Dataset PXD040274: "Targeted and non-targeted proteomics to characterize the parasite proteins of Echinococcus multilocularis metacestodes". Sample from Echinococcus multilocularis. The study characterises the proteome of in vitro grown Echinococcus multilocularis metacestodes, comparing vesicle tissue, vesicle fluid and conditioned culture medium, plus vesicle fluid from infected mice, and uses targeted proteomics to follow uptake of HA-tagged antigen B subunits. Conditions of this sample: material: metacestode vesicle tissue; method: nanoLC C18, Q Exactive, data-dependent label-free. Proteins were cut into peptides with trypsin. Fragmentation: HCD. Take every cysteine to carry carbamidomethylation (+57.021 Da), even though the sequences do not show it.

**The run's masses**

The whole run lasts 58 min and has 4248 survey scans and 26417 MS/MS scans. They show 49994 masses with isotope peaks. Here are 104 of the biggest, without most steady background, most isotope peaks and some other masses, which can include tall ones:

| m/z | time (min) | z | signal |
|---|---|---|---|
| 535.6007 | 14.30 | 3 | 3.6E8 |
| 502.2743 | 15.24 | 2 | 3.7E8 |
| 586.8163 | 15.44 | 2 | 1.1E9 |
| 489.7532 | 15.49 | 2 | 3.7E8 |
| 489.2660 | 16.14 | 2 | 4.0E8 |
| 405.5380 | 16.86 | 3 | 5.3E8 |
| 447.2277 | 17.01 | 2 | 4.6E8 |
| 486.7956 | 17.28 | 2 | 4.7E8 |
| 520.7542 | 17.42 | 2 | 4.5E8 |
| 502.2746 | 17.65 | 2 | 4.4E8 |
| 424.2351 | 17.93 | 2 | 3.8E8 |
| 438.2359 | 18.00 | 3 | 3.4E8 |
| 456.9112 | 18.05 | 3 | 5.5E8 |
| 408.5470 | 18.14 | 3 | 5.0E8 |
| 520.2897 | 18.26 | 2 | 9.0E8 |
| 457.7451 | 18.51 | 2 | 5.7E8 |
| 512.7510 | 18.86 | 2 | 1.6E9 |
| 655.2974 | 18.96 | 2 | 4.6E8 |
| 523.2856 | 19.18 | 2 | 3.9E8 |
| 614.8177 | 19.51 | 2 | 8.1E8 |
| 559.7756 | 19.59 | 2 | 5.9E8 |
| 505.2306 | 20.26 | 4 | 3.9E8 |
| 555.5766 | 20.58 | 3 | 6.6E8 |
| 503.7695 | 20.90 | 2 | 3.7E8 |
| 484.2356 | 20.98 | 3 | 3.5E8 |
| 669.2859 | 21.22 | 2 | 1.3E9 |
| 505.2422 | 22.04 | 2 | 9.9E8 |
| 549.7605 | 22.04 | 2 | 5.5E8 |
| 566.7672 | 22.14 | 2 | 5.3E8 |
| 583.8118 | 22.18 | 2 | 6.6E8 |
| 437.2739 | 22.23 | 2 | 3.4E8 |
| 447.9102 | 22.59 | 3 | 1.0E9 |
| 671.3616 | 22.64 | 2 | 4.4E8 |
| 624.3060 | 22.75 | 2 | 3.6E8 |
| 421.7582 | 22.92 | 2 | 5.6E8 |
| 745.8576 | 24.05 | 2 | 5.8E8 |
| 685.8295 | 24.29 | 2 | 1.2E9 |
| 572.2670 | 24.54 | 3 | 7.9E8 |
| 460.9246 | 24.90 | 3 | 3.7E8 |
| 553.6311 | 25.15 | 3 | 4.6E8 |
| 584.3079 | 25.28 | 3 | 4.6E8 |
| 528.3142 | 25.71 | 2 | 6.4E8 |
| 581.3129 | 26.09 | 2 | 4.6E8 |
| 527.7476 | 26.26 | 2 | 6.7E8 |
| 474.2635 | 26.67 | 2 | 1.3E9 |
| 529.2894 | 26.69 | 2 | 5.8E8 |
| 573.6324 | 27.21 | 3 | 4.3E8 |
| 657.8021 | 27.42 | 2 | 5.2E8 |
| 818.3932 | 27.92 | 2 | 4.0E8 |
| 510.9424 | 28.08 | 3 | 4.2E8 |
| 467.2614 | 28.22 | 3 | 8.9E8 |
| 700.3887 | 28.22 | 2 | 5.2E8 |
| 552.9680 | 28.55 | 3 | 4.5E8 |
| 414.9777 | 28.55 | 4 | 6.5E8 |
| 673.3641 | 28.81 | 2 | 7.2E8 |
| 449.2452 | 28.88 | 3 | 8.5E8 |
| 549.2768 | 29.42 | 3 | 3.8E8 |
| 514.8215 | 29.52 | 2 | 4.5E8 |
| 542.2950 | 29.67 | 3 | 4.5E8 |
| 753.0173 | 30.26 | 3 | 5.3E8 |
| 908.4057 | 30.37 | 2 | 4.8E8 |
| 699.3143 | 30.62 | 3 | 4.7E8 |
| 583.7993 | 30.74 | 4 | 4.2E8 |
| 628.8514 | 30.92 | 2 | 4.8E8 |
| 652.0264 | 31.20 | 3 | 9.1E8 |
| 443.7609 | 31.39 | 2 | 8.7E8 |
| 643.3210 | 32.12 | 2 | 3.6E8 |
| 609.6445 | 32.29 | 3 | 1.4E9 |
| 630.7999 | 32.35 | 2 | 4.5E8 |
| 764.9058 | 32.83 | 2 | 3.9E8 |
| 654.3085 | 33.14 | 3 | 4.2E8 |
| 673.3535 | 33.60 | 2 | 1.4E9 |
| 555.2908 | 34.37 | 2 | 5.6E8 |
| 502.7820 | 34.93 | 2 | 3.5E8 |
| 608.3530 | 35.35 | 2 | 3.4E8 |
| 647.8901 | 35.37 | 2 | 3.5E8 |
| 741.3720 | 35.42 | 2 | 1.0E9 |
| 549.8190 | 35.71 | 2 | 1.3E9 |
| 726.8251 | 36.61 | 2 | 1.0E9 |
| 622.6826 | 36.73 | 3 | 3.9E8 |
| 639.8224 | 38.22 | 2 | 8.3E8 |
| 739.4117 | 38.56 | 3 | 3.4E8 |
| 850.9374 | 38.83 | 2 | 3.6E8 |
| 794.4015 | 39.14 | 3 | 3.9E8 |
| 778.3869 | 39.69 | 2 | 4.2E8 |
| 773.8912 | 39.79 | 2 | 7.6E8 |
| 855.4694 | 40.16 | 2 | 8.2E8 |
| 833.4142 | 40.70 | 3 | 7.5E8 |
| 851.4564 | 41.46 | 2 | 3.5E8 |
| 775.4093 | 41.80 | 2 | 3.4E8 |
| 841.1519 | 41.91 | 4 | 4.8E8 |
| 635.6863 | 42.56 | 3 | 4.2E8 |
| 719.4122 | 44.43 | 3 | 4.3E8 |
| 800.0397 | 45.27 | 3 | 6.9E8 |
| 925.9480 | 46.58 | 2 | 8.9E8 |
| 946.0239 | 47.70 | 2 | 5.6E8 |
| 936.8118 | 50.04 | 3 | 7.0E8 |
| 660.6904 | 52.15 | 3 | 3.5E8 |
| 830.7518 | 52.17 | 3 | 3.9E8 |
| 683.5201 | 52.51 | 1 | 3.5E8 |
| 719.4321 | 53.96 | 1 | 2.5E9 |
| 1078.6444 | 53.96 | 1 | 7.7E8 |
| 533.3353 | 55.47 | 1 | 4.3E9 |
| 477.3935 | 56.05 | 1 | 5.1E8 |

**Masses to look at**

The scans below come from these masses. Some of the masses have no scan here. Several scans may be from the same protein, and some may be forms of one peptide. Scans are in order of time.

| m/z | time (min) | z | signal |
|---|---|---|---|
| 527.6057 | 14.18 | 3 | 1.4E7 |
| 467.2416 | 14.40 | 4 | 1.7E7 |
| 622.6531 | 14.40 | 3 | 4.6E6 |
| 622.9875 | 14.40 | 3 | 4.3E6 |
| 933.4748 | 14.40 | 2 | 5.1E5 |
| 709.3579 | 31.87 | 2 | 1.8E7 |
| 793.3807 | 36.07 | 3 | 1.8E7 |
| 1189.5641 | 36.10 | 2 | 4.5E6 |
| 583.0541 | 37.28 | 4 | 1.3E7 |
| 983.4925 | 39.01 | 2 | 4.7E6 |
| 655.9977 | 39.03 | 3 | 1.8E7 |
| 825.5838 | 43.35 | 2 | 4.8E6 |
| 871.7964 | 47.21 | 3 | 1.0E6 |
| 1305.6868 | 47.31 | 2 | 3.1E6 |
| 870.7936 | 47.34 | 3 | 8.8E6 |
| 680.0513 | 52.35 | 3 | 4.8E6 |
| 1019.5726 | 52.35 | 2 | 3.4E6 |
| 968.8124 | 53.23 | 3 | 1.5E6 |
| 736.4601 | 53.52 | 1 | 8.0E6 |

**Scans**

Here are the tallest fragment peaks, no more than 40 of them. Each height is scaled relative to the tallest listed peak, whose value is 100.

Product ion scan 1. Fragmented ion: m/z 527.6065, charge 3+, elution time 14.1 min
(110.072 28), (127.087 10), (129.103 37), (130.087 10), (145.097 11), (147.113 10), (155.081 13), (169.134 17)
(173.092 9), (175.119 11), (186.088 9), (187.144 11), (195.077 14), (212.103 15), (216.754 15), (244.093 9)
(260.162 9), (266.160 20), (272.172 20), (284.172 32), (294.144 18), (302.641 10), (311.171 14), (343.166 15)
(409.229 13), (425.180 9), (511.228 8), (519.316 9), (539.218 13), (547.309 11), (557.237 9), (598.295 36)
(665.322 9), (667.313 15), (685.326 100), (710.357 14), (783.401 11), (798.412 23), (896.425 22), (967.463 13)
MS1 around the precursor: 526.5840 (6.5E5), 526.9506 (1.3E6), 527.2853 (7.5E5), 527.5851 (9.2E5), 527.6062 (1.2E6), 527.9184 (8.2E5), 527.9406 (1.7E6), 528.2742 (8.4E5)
Interpreted peaks:
| m/z | ion |
|---|---|
| 110.072 | imm. H |
| 129.103 | y1-H2O |
| 130.087 | y1-NH3 |
| 147.113 | y1 |
| 186.088 | GQ internal |
| 195.077 | b2-NH3 |
| 212.103 | b2 |
| 244.093 | NE internal |
| 266.160 | y2-H2O |
| 284.172 | y2 |
| 294.144 | b3-NH3 |
| 311.171 | b3 |
| 343.166 | y6^2+ |
| 598.295 | y5 |
| 665.322 | b6-NH3 |
| 667.313 | y6-H2O |
| 685.326 | y6 |
| 783.401 | b7 |
| 798.412 | y7 |
Best match: NPVKNETLSGQEHK
Reliability: near certain
Alternatives: -
Probable second peptide in the scan: ATQGANAAGETAEHPR (3+, m/z 527.59): b2 173.092, y1 175.119, y2 272.172, y3 409.229, y6 710.357, y8 896.425, y9 967.463

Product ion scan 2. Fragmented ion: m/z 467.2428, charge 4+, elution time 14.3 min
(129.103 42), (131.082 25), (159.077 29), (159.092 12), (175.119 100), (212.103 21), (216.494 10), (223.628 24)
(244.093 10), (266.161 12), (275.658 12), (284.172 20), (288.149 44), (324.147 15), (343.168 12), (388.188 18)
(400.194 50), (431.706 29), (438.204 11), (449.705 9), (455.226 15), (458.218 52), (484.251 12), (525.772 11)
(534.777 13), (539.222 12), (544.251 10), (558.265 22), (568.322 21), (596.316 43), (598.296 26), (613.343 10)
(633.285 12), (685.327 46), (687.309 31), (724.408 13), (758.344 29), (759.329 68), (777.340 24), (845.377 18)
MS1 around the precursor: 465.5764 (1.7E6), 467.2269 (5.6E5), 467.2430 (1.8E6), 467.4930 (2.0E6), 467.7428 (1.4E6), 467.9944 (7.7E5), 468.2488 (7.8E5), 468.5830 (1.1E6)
Compared with scan 1, the neutral mass is about 285.14 Da heavier. Shared peaks include scan 1's y2, y5, y6 and y6^2+. Shifted by that mass: that scan's b3 to 596.316 (b5 here).
Interpreted peaks:
| m/z | ion |
|---|---|
| 129.103 | y1-H2O |
| 266.161 | y2-H2O |
| 284.172 | y2 |
| 343.168 | y6^2+ |
| 400.194 | b3 |
| 484.251 | b8^2+ |
| 525.772 | b9-H2O^2+ |
| 534.777 | b9^2+ |
| 568.322 | a5 |
| 596.316 | b5 |
| 598.296 | y5 |
| 685.327 | y6 |
| 724.408 | b6 |
Best match: ERNPVKNETLSGQEHK
Reliability: near certain
Alternatives: -

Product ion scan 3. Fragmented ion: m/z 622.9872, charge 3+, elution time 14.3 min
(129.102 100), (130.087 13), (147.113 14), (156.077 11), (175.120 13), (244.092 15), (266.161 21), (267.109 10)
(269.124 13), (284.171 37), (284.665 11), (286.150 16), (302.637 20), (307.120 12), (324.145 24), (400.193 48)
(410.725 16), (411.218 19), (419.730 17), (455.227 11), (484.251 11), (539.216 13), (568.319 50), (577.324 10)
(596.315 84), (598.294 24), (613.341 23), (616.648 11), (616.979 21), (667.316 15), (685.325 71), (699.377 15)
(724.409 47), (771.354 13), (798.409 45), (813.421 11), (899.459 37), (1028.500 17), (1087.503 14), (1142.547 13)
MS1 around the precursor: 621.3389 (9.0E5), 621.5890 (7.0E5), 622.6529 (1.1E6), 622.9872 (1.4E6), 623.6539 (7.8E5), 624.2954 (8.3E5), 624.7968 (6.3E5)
Interpreted peaks:
| m/z | ion |
|---|---|
| 129.102 | y1-H2O |
| 130.087 | y1-NH3 |
| 147.113 | y1 |
| 244.092 | NE internal |
| 266.161 | y2-H2O |
| 267.109 | EH internal |
| 269.124 | b2-NH3 |
| 284.171 | y2 |
| 286.150 | b2 |
| 400.193 | b3 |
| 410.725 | b7-H2O^2+ |
| 411.218 | b7-NH3^2+ |
| 419.730 | b7^2+ |
| 484.251 | b8^2+ |
| 568.319 | a5 |
| 596.315 | b5 |
| 598.294 | y5 |
| 616.648 | precursor-H2O^3+ |
| 616.979 | precursor-NH3^3+ |
| 667.316 | y6-H2O |
| 685.325 | y6 |
| 724.409 | b6 |
| 798.409 | y7 |
| 899.459 | y8 |
| 1028.500 | y9 |
| 1142.547 | y10 |
Best match: ERNPVKNETLSGQEHK selected as M+1
Reliability: near certain
Alternatives: -

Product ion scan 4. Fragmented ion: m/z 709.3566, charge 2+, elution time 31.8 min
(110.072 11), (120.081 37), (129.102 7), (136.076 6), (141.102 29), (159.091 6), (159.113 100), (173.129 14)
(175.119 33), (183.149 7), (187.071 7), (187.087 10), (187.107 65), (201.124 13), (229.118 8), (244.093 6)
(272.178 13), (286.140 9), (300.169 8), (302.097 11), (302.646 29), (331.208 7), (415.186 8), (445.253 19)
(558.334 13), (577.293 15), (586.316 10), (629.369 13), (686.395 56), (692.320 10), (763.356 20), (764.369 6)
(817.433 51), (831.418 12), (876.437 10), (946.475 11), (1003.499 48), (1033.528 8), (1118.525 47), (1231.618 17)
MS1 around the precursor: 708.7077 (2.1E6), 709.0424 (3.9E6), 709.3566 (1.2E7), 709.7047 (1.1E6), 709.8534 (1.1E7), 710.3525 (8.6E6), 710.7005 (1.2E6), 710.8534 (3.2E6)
Interpreted peaks:
| m/z | ion |
|---|---|
| 159.113 | a2 |
| 175.119 | y1 |
| 187.071 | GE internal |
| 187.107 | b2 |
| 201.124 | LD-CO internal |
| 229.118 | LD internal |
| 286.140 | LDG internal |
| 302.097 | DGE internal |
| 331.208 | y3 |
| 445.253 | y4 |
| 558.334 | y5 |
| 629.369 | y6 |
| 686.395 | y7 |
| 817.433 | y8 |
| 946.475 | y9 |
| 1003.499 | y10 |
| 1118.525 | y11 |
| 1231.618 | y12 |
Best match: SVLDGEMGAINGVR
Reliability: near certain
Alternatives: -
Probable second peptide in the scan: LWDQLADSTVDR (2+, m/z 709.85): b2 300.169, y5 577.293, y6 692.320, y7 763.356, y8 876.437

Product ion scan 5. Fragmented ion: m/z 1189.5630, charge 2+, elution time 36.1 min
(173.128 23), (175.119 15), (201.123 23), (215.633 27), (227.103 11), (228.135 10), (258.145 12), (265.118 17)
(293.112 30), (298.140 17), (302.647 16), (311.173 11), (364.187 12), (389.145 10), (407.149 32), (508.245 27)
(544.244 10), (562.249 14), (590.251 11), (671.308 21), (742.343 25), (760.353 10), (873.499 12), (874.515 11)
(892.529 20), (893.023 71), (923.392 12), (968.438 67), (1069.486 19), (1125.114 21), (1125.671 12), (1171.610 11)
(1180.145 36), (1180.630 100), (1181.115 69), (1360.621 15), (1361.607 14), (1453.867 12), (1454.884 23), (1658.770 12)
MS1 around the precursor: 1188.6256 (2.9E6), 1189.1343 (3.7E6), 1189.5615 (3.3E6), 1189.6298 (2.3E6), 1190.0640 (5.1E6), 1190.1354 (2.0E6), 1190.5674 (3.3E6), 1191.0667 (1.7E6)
Interpreted peaks:
| m/z | ion |
|---|---|
| 173.128 | a2 |
| 201.123 | b2 |
| 258.145 | y2-H2O |
| 298.140 | PEA internal |
| 364.187 | b3 |
| 508.245 | y4 |
| 562.249 | PEAYT internal |
| 590.251 | b5-NH3 |
| 671.308 | y5 |
| 742.343 | y6 |
| 760.353 | b7-NH3 |
| 968.438 | y8 |
| 1069.486 | y9 |
| 1360.621 | y11 |
| 1658.770 | y14 |
Best match: TVYENLGLQYQTPEAYTMEK
Reliability: very likely
Alternatives: -

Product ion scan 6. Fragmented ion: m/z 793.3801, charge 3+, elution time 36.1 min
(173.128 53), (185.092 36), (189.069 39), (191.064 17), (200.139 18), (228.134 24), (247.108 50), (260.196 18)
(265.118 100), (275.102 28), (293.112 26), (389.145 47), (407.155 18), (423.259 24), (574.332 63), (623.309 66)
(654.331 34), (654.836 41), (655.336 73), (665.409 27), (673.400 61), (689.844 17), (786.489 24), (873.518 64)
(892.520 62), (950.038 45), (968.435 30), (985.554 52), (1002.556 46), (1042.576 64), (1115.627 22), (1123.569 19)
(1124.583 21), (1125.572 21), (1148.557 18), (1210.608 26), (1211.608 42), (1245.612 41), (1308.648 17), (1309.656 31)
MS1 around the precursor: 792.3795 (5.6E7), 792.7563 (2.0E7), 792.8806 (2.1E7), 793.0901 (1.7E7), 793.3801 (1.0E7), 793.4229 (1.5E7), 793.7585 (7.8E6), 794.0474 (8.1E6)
Interpreted peaks:
| m/z | ion |
|---|---|
| 173.128 | a2 |
| 968.435 | y8 |
| 1309.656 | b11 |
Best match: TVYENLGLQYQTPEAYTMEK
Reliability: toss-up
Alternatives: -

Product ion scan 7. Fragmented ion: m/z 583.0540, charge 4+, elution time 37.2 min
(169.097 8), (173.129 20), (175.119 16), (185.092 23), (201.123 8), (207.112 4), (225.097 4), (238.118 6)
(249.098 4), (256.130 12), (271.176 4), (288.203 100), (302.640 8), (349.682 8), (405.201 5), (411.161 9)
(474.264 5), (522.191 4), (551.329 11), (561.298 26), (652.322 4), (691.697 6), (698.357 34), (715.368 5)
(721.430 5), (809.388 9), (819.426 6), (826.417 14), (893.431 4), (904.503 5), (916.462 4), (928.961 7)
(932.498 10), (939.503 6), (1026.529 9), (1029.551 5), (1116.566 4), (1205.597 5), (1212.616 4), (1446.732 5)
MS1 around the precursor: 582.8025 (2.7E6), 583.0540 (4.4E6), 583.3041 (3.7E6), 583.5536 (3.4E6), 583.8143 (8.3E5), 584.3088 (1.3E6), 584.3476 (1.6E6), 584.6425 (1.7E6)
Interpreted peaks:
| m/z | ion |
|---|---|
| 169.097 | PA internal |
| 173.129 | LS-CO internal |
| 175.119 | y1 |
| 185.092 | b2 |
| 201.123 | LS internal |
| 225.097 | HS internal |
| 238.118 | b3-H2O |
| 256.130 | b3 |
| 271.176 | y2-NH3 |
| 288.203 | y2 |
| 349.682 | y6^2+ |
| 405.201 | y7-NH3^2+ |
| 411.161 | HSAD internal |
| 474.264 | y4 |
| 561.298 | y5 |
| 691.697 | y17^3+ |
| 698.357 | y6 |
| 715.368 | y18^3+ |
| 809.388 | y7-NH3 |
| 826.417 | y7 |
| 916.462 | b8 |
| 939.503 | y8 |
| 1026.529 | y9 |
| 1116.566 | b10 |
| 1212.616 | y10 |
Best match: SPAYMRPLSIWSIQHSADLR selected as M+1
Reliability: near certain
Alternatives: -

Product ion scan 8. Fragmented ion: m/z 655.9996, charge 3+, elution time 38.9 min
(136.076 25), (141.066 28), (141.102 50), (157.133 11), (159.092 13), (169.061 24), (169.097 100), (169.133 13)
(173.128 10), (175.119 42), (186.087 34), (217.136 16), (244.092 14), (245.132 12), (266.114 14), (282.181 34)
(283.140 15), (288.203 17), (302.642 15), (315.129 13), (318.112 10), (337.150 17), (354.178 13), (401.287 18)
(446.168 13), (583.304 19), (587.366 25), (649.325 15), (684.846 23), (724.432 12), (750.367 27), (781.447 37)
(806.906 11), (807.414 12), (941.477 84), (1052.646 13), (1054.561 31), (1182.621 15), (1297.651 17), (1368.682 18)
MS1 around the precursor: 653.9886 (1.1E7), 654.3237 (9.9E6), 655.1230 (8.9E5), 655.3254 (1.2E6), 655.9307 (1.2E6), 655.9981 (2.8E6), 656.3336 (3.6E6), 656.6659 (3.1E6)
Interpreted peaks:
| m/z | ion |
|---|---|
| 141.102 | PA-CO internal |
| 159.092 | imm. W |
| 169.061 | b2-NH3 |
| 169.097 | PA internal |
| 175.119 | y1 |
| 186.087 | b2 |
| 217.136 | IM-CO internal |
| 244.092 | DQ internal |
| 245.132 | IM internal |
| 266.114 | b3-NH3 |
| 282.181 | PAI internal |
| 283.140 | b3 |
| 288.203 | y2 |
| 315.129 | ADQ internal |
| 318.112 | MAD internal |
| 337.150 | b4-NH3 |
| 354.178 | b4 |
| 401.287 | y3 |
| 446.168 | MADQ internal |
| 583.304 | y9-NH3^2+ |
| 587.366 | y4 |
| 649.325 | y10^2+ |
| 684.846 | y11^2+ |
| 724.432 | y5 |
| 750.367 | y12^2+ |
| 781.447 | y6 |
| 806.906 | y13^2+ |
| 807.414 | y13^2+ 13C |
| 941.477 | y7 |
| 1054.561 | y8 |
| 1182.621 | y9 |
| 1297.651 | y10 |
| 1368.682 | y11 |
Best match: ANPAIMADQICGHWLLR
Reliability: near certain
Alternatives: -

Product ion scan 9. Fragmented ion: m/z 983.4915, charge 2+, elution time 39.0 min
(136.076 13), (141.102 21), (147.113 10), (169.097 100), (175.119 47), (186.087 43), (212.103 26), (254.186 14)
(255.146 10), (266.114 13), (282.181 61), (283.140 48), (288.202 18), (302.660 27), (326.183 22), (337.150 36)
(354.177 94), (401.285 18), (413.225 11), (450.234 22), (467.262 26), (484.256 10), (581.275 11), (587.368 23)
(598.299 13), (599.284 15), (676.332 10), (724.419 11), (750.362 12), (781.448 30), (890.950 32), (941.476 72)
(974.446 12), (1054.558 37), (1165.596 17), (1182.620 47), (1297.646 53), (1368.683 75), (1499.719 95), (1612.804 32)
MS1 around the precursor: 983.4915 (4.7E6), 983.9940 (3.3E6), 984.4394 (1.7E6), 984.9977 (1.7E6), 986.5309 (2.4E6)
The same neutral mass as scan 8, at another charge and at about the same time. Shared peaks include scan 8's y5, y6, y7, y8, y9, y10, y11 and y12^2+.
Interpreted peaks:
| m/z | ion |
|---|---|
| 141.102 | PA-CO internal |
| 169.097 | PA internal |
| 175.119 | y1 |
| 186.087 | b2 |
| 212.103 | NP internal |
| 255.146 | a3 |
| 266.114 | b3-NH3 |
| 282.181 | PAI internal |
| 283.140 | b3 |
| 288.202 | y2 |
| 326.183 | a4 |
| 337.150 | b4-NH3 |
| 354.177 | b4 |
| 401.285 | y3 |
| 450.234 | b5-NH3 |
| 467.262 | b5 |
| 484.256 | PAIMA internal |
| 581.275 | b6-NH3 |
| 587.368 | y4 |
| 598.299 | b6 |
| 599.284 | PAIMAD internal |
| 676.332 | y11-NH3^2+ |
| 724.419 | y5 |
| 750.362 | y12^2+ |
| 781.448 | y6 |
| 890.950 | y15^2+ |
| 941.476 | y7 |
| 1054.558 | y8 |
| 1165.596 | y9-NH3 |
| 1182.620 | y9 |
| 1297.646 | y10 |
| 1368.683 | y11 |
| 1499.719 | y12 |
| 1612.804 | y13 |
Best match: ANPAIMADQICGHWLLR
Reliability: near certain
Alternatives: -

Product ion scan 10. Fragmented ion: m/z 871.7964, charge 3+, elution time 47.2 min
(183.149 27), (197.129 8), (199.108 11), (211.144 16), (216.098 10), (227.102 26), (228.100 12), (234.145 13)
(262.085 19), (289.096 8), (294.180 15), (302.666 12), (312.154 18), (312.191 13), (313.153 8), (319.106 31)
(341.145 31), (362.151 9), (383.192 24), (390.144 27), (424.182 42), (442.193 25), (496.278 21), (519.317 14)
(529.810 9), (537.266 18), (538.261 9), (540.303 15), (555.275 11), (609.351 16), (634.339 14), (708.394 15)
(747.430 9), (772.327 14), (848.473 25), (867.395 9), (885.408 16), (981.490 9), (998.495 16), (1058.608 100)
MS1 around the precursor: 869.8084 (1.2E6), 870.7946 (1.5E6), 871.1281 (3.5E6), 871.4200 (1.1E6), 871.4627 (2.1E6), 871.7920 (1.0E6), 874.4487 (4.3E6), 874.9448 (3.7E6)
Interpreted peaks:
| m/z | ion |
|---|---|
| 183.149 | LP-CO internal |
| 197.129 | PV internal |
| 199.108 | PE-CO internal |
| 211.144 | LP internal |
| 216.098 | NT internal |
| 227.102 | PE internal |
| 234.145 | y2 |
| 262.085 | b2 |
| 289.096 | CGA internal |
| 294.180 | TIP-H2O internal |
| 312.154 | PVD internal |
| 312.191 | TIP internal |
| 319.106 | b3 |
| 341.145 | PEN internal |
| 362.151 | a4 |
| 383.192 | APVD internal |
| 390.144 | b4 |
| 442.193 | PENT internal |
| 496.278 | PVDAI internal |
| 519.317 | y5 |
| 529.810 | y10^2+ |
| 540.303 | PLTID internal |
| 555.275 | PENTI internal |
| 634.339 | y6 |
| 747.430 | y7 |
| 772.327 | b8 |
| 848.473 | y8 |
| 867.395 | b9-H2O |
| 885.408 | b9 |
| 998.495 | b10 |
| 1058.608 | y10 |
Best match: TCGAPVDAILPENTIPLTIDSVVSK selected as M+3
Reliability: very likely
Alternatives: -

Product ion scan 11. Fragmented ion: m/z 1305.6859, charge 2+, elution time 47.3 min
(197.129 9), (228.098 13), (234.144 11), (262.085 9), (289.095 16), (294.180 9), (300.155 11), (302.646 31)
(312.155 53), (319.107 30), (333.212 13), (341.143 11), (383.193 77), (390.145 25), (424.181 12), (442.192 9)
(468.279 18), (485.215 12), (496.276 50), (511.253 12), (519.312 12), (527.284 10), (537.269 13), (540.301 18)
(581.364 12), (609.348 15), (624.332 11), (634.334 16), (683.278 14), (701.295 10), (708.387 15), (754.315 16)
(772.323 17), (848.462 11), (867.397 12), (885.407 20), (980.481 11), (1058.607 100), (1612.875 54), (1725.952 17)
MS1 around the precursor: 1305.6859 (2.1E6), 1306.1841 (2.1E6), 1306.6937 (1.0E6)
Interpreted peaks:
| m/z | ion |
|---|---|
| 197.129 | PV internal |
| 234.144 | y2 |
| 262.085 | b2 |
| 289.095 | CGA internal |
| 300.155 | DAI internal |
| 312.155 | PVD internal |
| 319.107 | b3 |
| 333.212 | y3 |
| 341.143 | PEN internal |
| 383.193 | APVD internal |
| 390.145 | b4 |
| 442.192 | PENT internal |
| 496.276 | PVDAI internal |
| 519.312 | y5 |
| 540.301 | PLTID internal |
| 634.334 | y6 |
| 683.278 | b7-H2O |
| 701.295 | b7 |
| 754.315 | b8-H2O |
| 772.323 | b8 |
| 848.462 | y8 |
| 867.397 | b9-H2O |
| 885.407 | b9 |
| 980.481 | b10-H2O |
| 1058.607 | y10 |
| 1612.875 | y15 |
| 1725.952 | y16 |
Best match: TCGAPVDAILPENTIPLTIDSVVSK
Reliability: near certain
Alternatives: -

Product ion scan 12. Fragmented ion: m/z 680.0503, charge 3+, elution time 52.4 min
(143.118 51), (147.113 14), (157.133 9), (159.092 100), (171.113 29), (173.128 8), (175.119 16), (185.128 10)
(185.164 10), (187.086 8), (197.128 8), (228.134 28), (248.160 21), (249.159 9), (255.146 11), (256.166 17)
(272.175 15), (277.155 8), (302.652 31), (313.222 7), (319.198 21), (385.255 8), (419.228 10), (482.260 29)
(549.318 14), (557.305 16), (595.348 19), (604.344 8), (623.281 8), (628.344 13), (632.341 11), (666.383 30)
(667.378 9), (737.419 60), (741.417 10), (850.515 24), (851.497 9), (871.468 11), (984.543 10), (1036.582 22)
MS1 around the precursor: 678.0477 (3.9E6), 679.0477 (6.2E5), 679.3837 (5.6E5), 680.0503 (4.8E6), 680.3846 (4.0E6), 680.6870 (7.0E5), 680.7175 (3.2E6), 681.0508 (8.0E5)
Interpreted peaks:
| m/z | ion |
|---|---|
| 143.118 | a2 |
| 147.113 | y1 |
| 157.133 | LA-CO internal |
| 159.092 | imm. W |
| 171.113 | b2 |
| 185.128 | LA internal |
| 228.134 | b3 |
| 248.160 | y2 |
| 249.159 | YI-CO internal |
| 256.166 | LAA internal |
| 277.155 | YI internal |
| 319.198 | y3 |
| 419.228 | AALY internal |
| 482.260 | y4 |
| 595.348 | y5 |
| 604.344 | a7 |
| 632.341 | b7 |
| 666.383 | y6 |
| 737.419 | y7 |
| 871.468 | b10-H2O |
| 984.543 | b11-H2O |
| 1036.582 | y9 |
Best match: AVGLGAYIGSIWLAALYATK
Reliability: near certain
Alternatives: -

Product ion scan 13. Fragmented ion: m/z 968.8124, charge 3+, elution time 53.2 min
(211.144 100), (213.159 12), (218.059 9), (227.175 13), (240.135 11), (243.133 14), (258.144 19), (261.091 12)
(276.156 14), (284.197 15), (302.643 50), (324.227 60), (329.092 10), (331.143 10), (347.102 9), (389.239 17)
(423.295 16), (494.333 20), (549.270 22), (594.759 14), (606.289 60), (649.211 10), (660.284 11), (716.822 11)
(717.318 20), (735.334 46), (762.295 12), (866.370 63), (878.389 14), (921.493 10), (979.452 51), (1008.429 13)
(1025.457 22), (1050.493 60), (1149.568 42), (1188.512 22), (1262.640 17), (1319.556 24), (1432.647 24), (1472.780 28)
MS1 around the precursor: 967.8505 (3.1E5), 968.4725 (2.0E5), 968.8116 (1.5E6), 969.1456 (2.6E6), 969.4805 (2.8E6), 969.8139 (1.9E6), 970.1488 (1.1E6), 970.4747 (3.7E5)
Interpreted peaks:
| m/z | ion |
|---|---|
| 211.144 | LP internal |
| 213.159 | IV internal |
| 218.059 | GC internal |
| 227.175 | LI internal |
| 240.135 | b3-H2O |
| 243.133 | LE internal |
| 258.144 | b3 |
| 261.091 | ME internal |
| 276.156 | y2 |
| 284.197 | IVA internal |
| 324.227 | LPL internal |
| 329.092 | EGC-H2O internal |
| 331.143 | GCL internal |
| 347.102 | EGC internal |
| 389.239 | y3 |
| 423.295 | PLIV internal |
| 494.333 | PLIVA internal |
| 549.270 | y4 |
| 606.289 | y5 |
| 717.318 | y6-H2O |
| 735.334 | y6 |
| 866.370 | y7 |
| 878.389 | b8 |
| 979.452 | y8 |
| 1008.429 | b9-NH3 |
| 1025.457 | b9 |
| 1050.493 | y9 |
| 1149.568 | y10 |
| 1188.512 | b10 |
| 1262.640 | y11 |
| 1319.556 | b11 |
| 1432.647 | b12 |
| 1472.780 | y13 |
Best match: VTGDDNYLFYMLPLIVAIMEGCLEK
Reliability: near certain
Alternatives: -

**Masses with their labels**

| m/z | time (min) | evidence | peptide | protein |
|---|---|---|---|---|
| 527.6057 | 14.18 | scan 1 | NPVKNETLSGQEHK | Non lysosomal glucosylceramidase (A0A068YFZ6) |
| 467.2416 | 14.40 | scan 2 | ERNPVKNETLSGQEHK | Non lysosomal glucosylceramidase (A0A068YFZ6) |
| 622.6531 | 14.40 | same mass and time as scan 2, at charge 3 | ERNPVKNETLSGQEHK | Non lysosomal glucosylceramidase (A0A068YFZ6) |
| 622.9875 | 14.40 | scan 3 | ERNPVKNETLSGQEHK selected as M+1 | Non lysosomal glucosylceramidase (A0A068YFZ6) |
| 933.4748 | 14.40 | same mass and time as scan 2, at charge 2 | ERNPVKNETLSGQEHK | Non lysosomal glucosylceramidase (A0A068YFZ6) |
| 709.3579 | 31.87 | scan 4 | SVLDGEMGAINGVR | Non lysosomal glucosylceramidase (A0A068YFZ6) |
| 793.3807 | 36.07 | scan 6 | TVYENLGLQYQTPEAYTMEK (uncertain) | Non lysosomal glucosylceramidase (A0A068YFZ6), if the peptide is right |
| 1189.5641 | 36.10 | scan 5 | TVYENLGLQYQTPEAYTMEK | Non lysosomal glucosylceramidase (A0A068YFZ6) |
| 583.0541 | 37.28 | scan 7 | SPAYMRPLSIWSIQHSADLR selected as M+1 | Non lysosomal glucosylceramidase (A0A068YFZ6) |
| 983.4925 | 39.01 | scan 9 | ANPAIMADQICGHWLLR | Non lysosomal glucosylceramidase (A0A068YFZ6) |
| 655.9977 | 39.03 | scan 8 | ANPAIMADQICGHWLLR | Non lysosomal glucosylceramidase (A0A068YFZ6) |
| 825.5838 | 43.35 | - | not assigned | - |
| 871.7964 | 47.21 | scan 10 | TCGAPVDAILPENTIPLTIDSVVSK selected as M+3 | Non lysosomal glucosylceramidase (A0A068YFZ6) |
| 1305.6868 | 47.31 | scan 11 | TCGAPVDAILPENTIPLTIDSVVSK | Non lysosomal glucosylceramidase (A0A068YFZ6) |
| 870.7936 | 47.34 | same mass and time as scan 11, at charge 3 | TCGAPVDAILPENTIPLTIDSVVSK | Non lysosomal glucosylceramidase (A0A068YFZ6) |
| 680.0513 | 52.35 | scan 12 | AVGLGAYIGSIWLAALYATK | Non lysosomal glucosylceramidase (A0A068YFZ6) |
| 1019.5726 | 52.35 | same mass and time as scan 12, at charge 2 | AVGLGAYIGSIWLAALYATK | Non lysosomal glucosylceramidase (A0A068YFZ6) |
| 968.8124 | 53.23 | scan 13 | VTGDDNYLFYMLPLIVAIMEGCLEK | Non lysosomal glucosylceramidase (A0A068YFZ6) |
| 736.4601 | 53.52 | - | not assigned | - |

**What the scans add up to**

- Scans 1, 2, 3, 4, 5, 7, 8, 9, 10, 11, 12 and 13: 9 peptides of Non lysosomal glucosylceramidase (EmuJ_000876700, A0A068YFZ6). These scans cover residues 702-726, 750-769, 779-794, 825-866, 870-883, 928-947 and 951-970 of its 984 residues. Scan 6 may belong here too.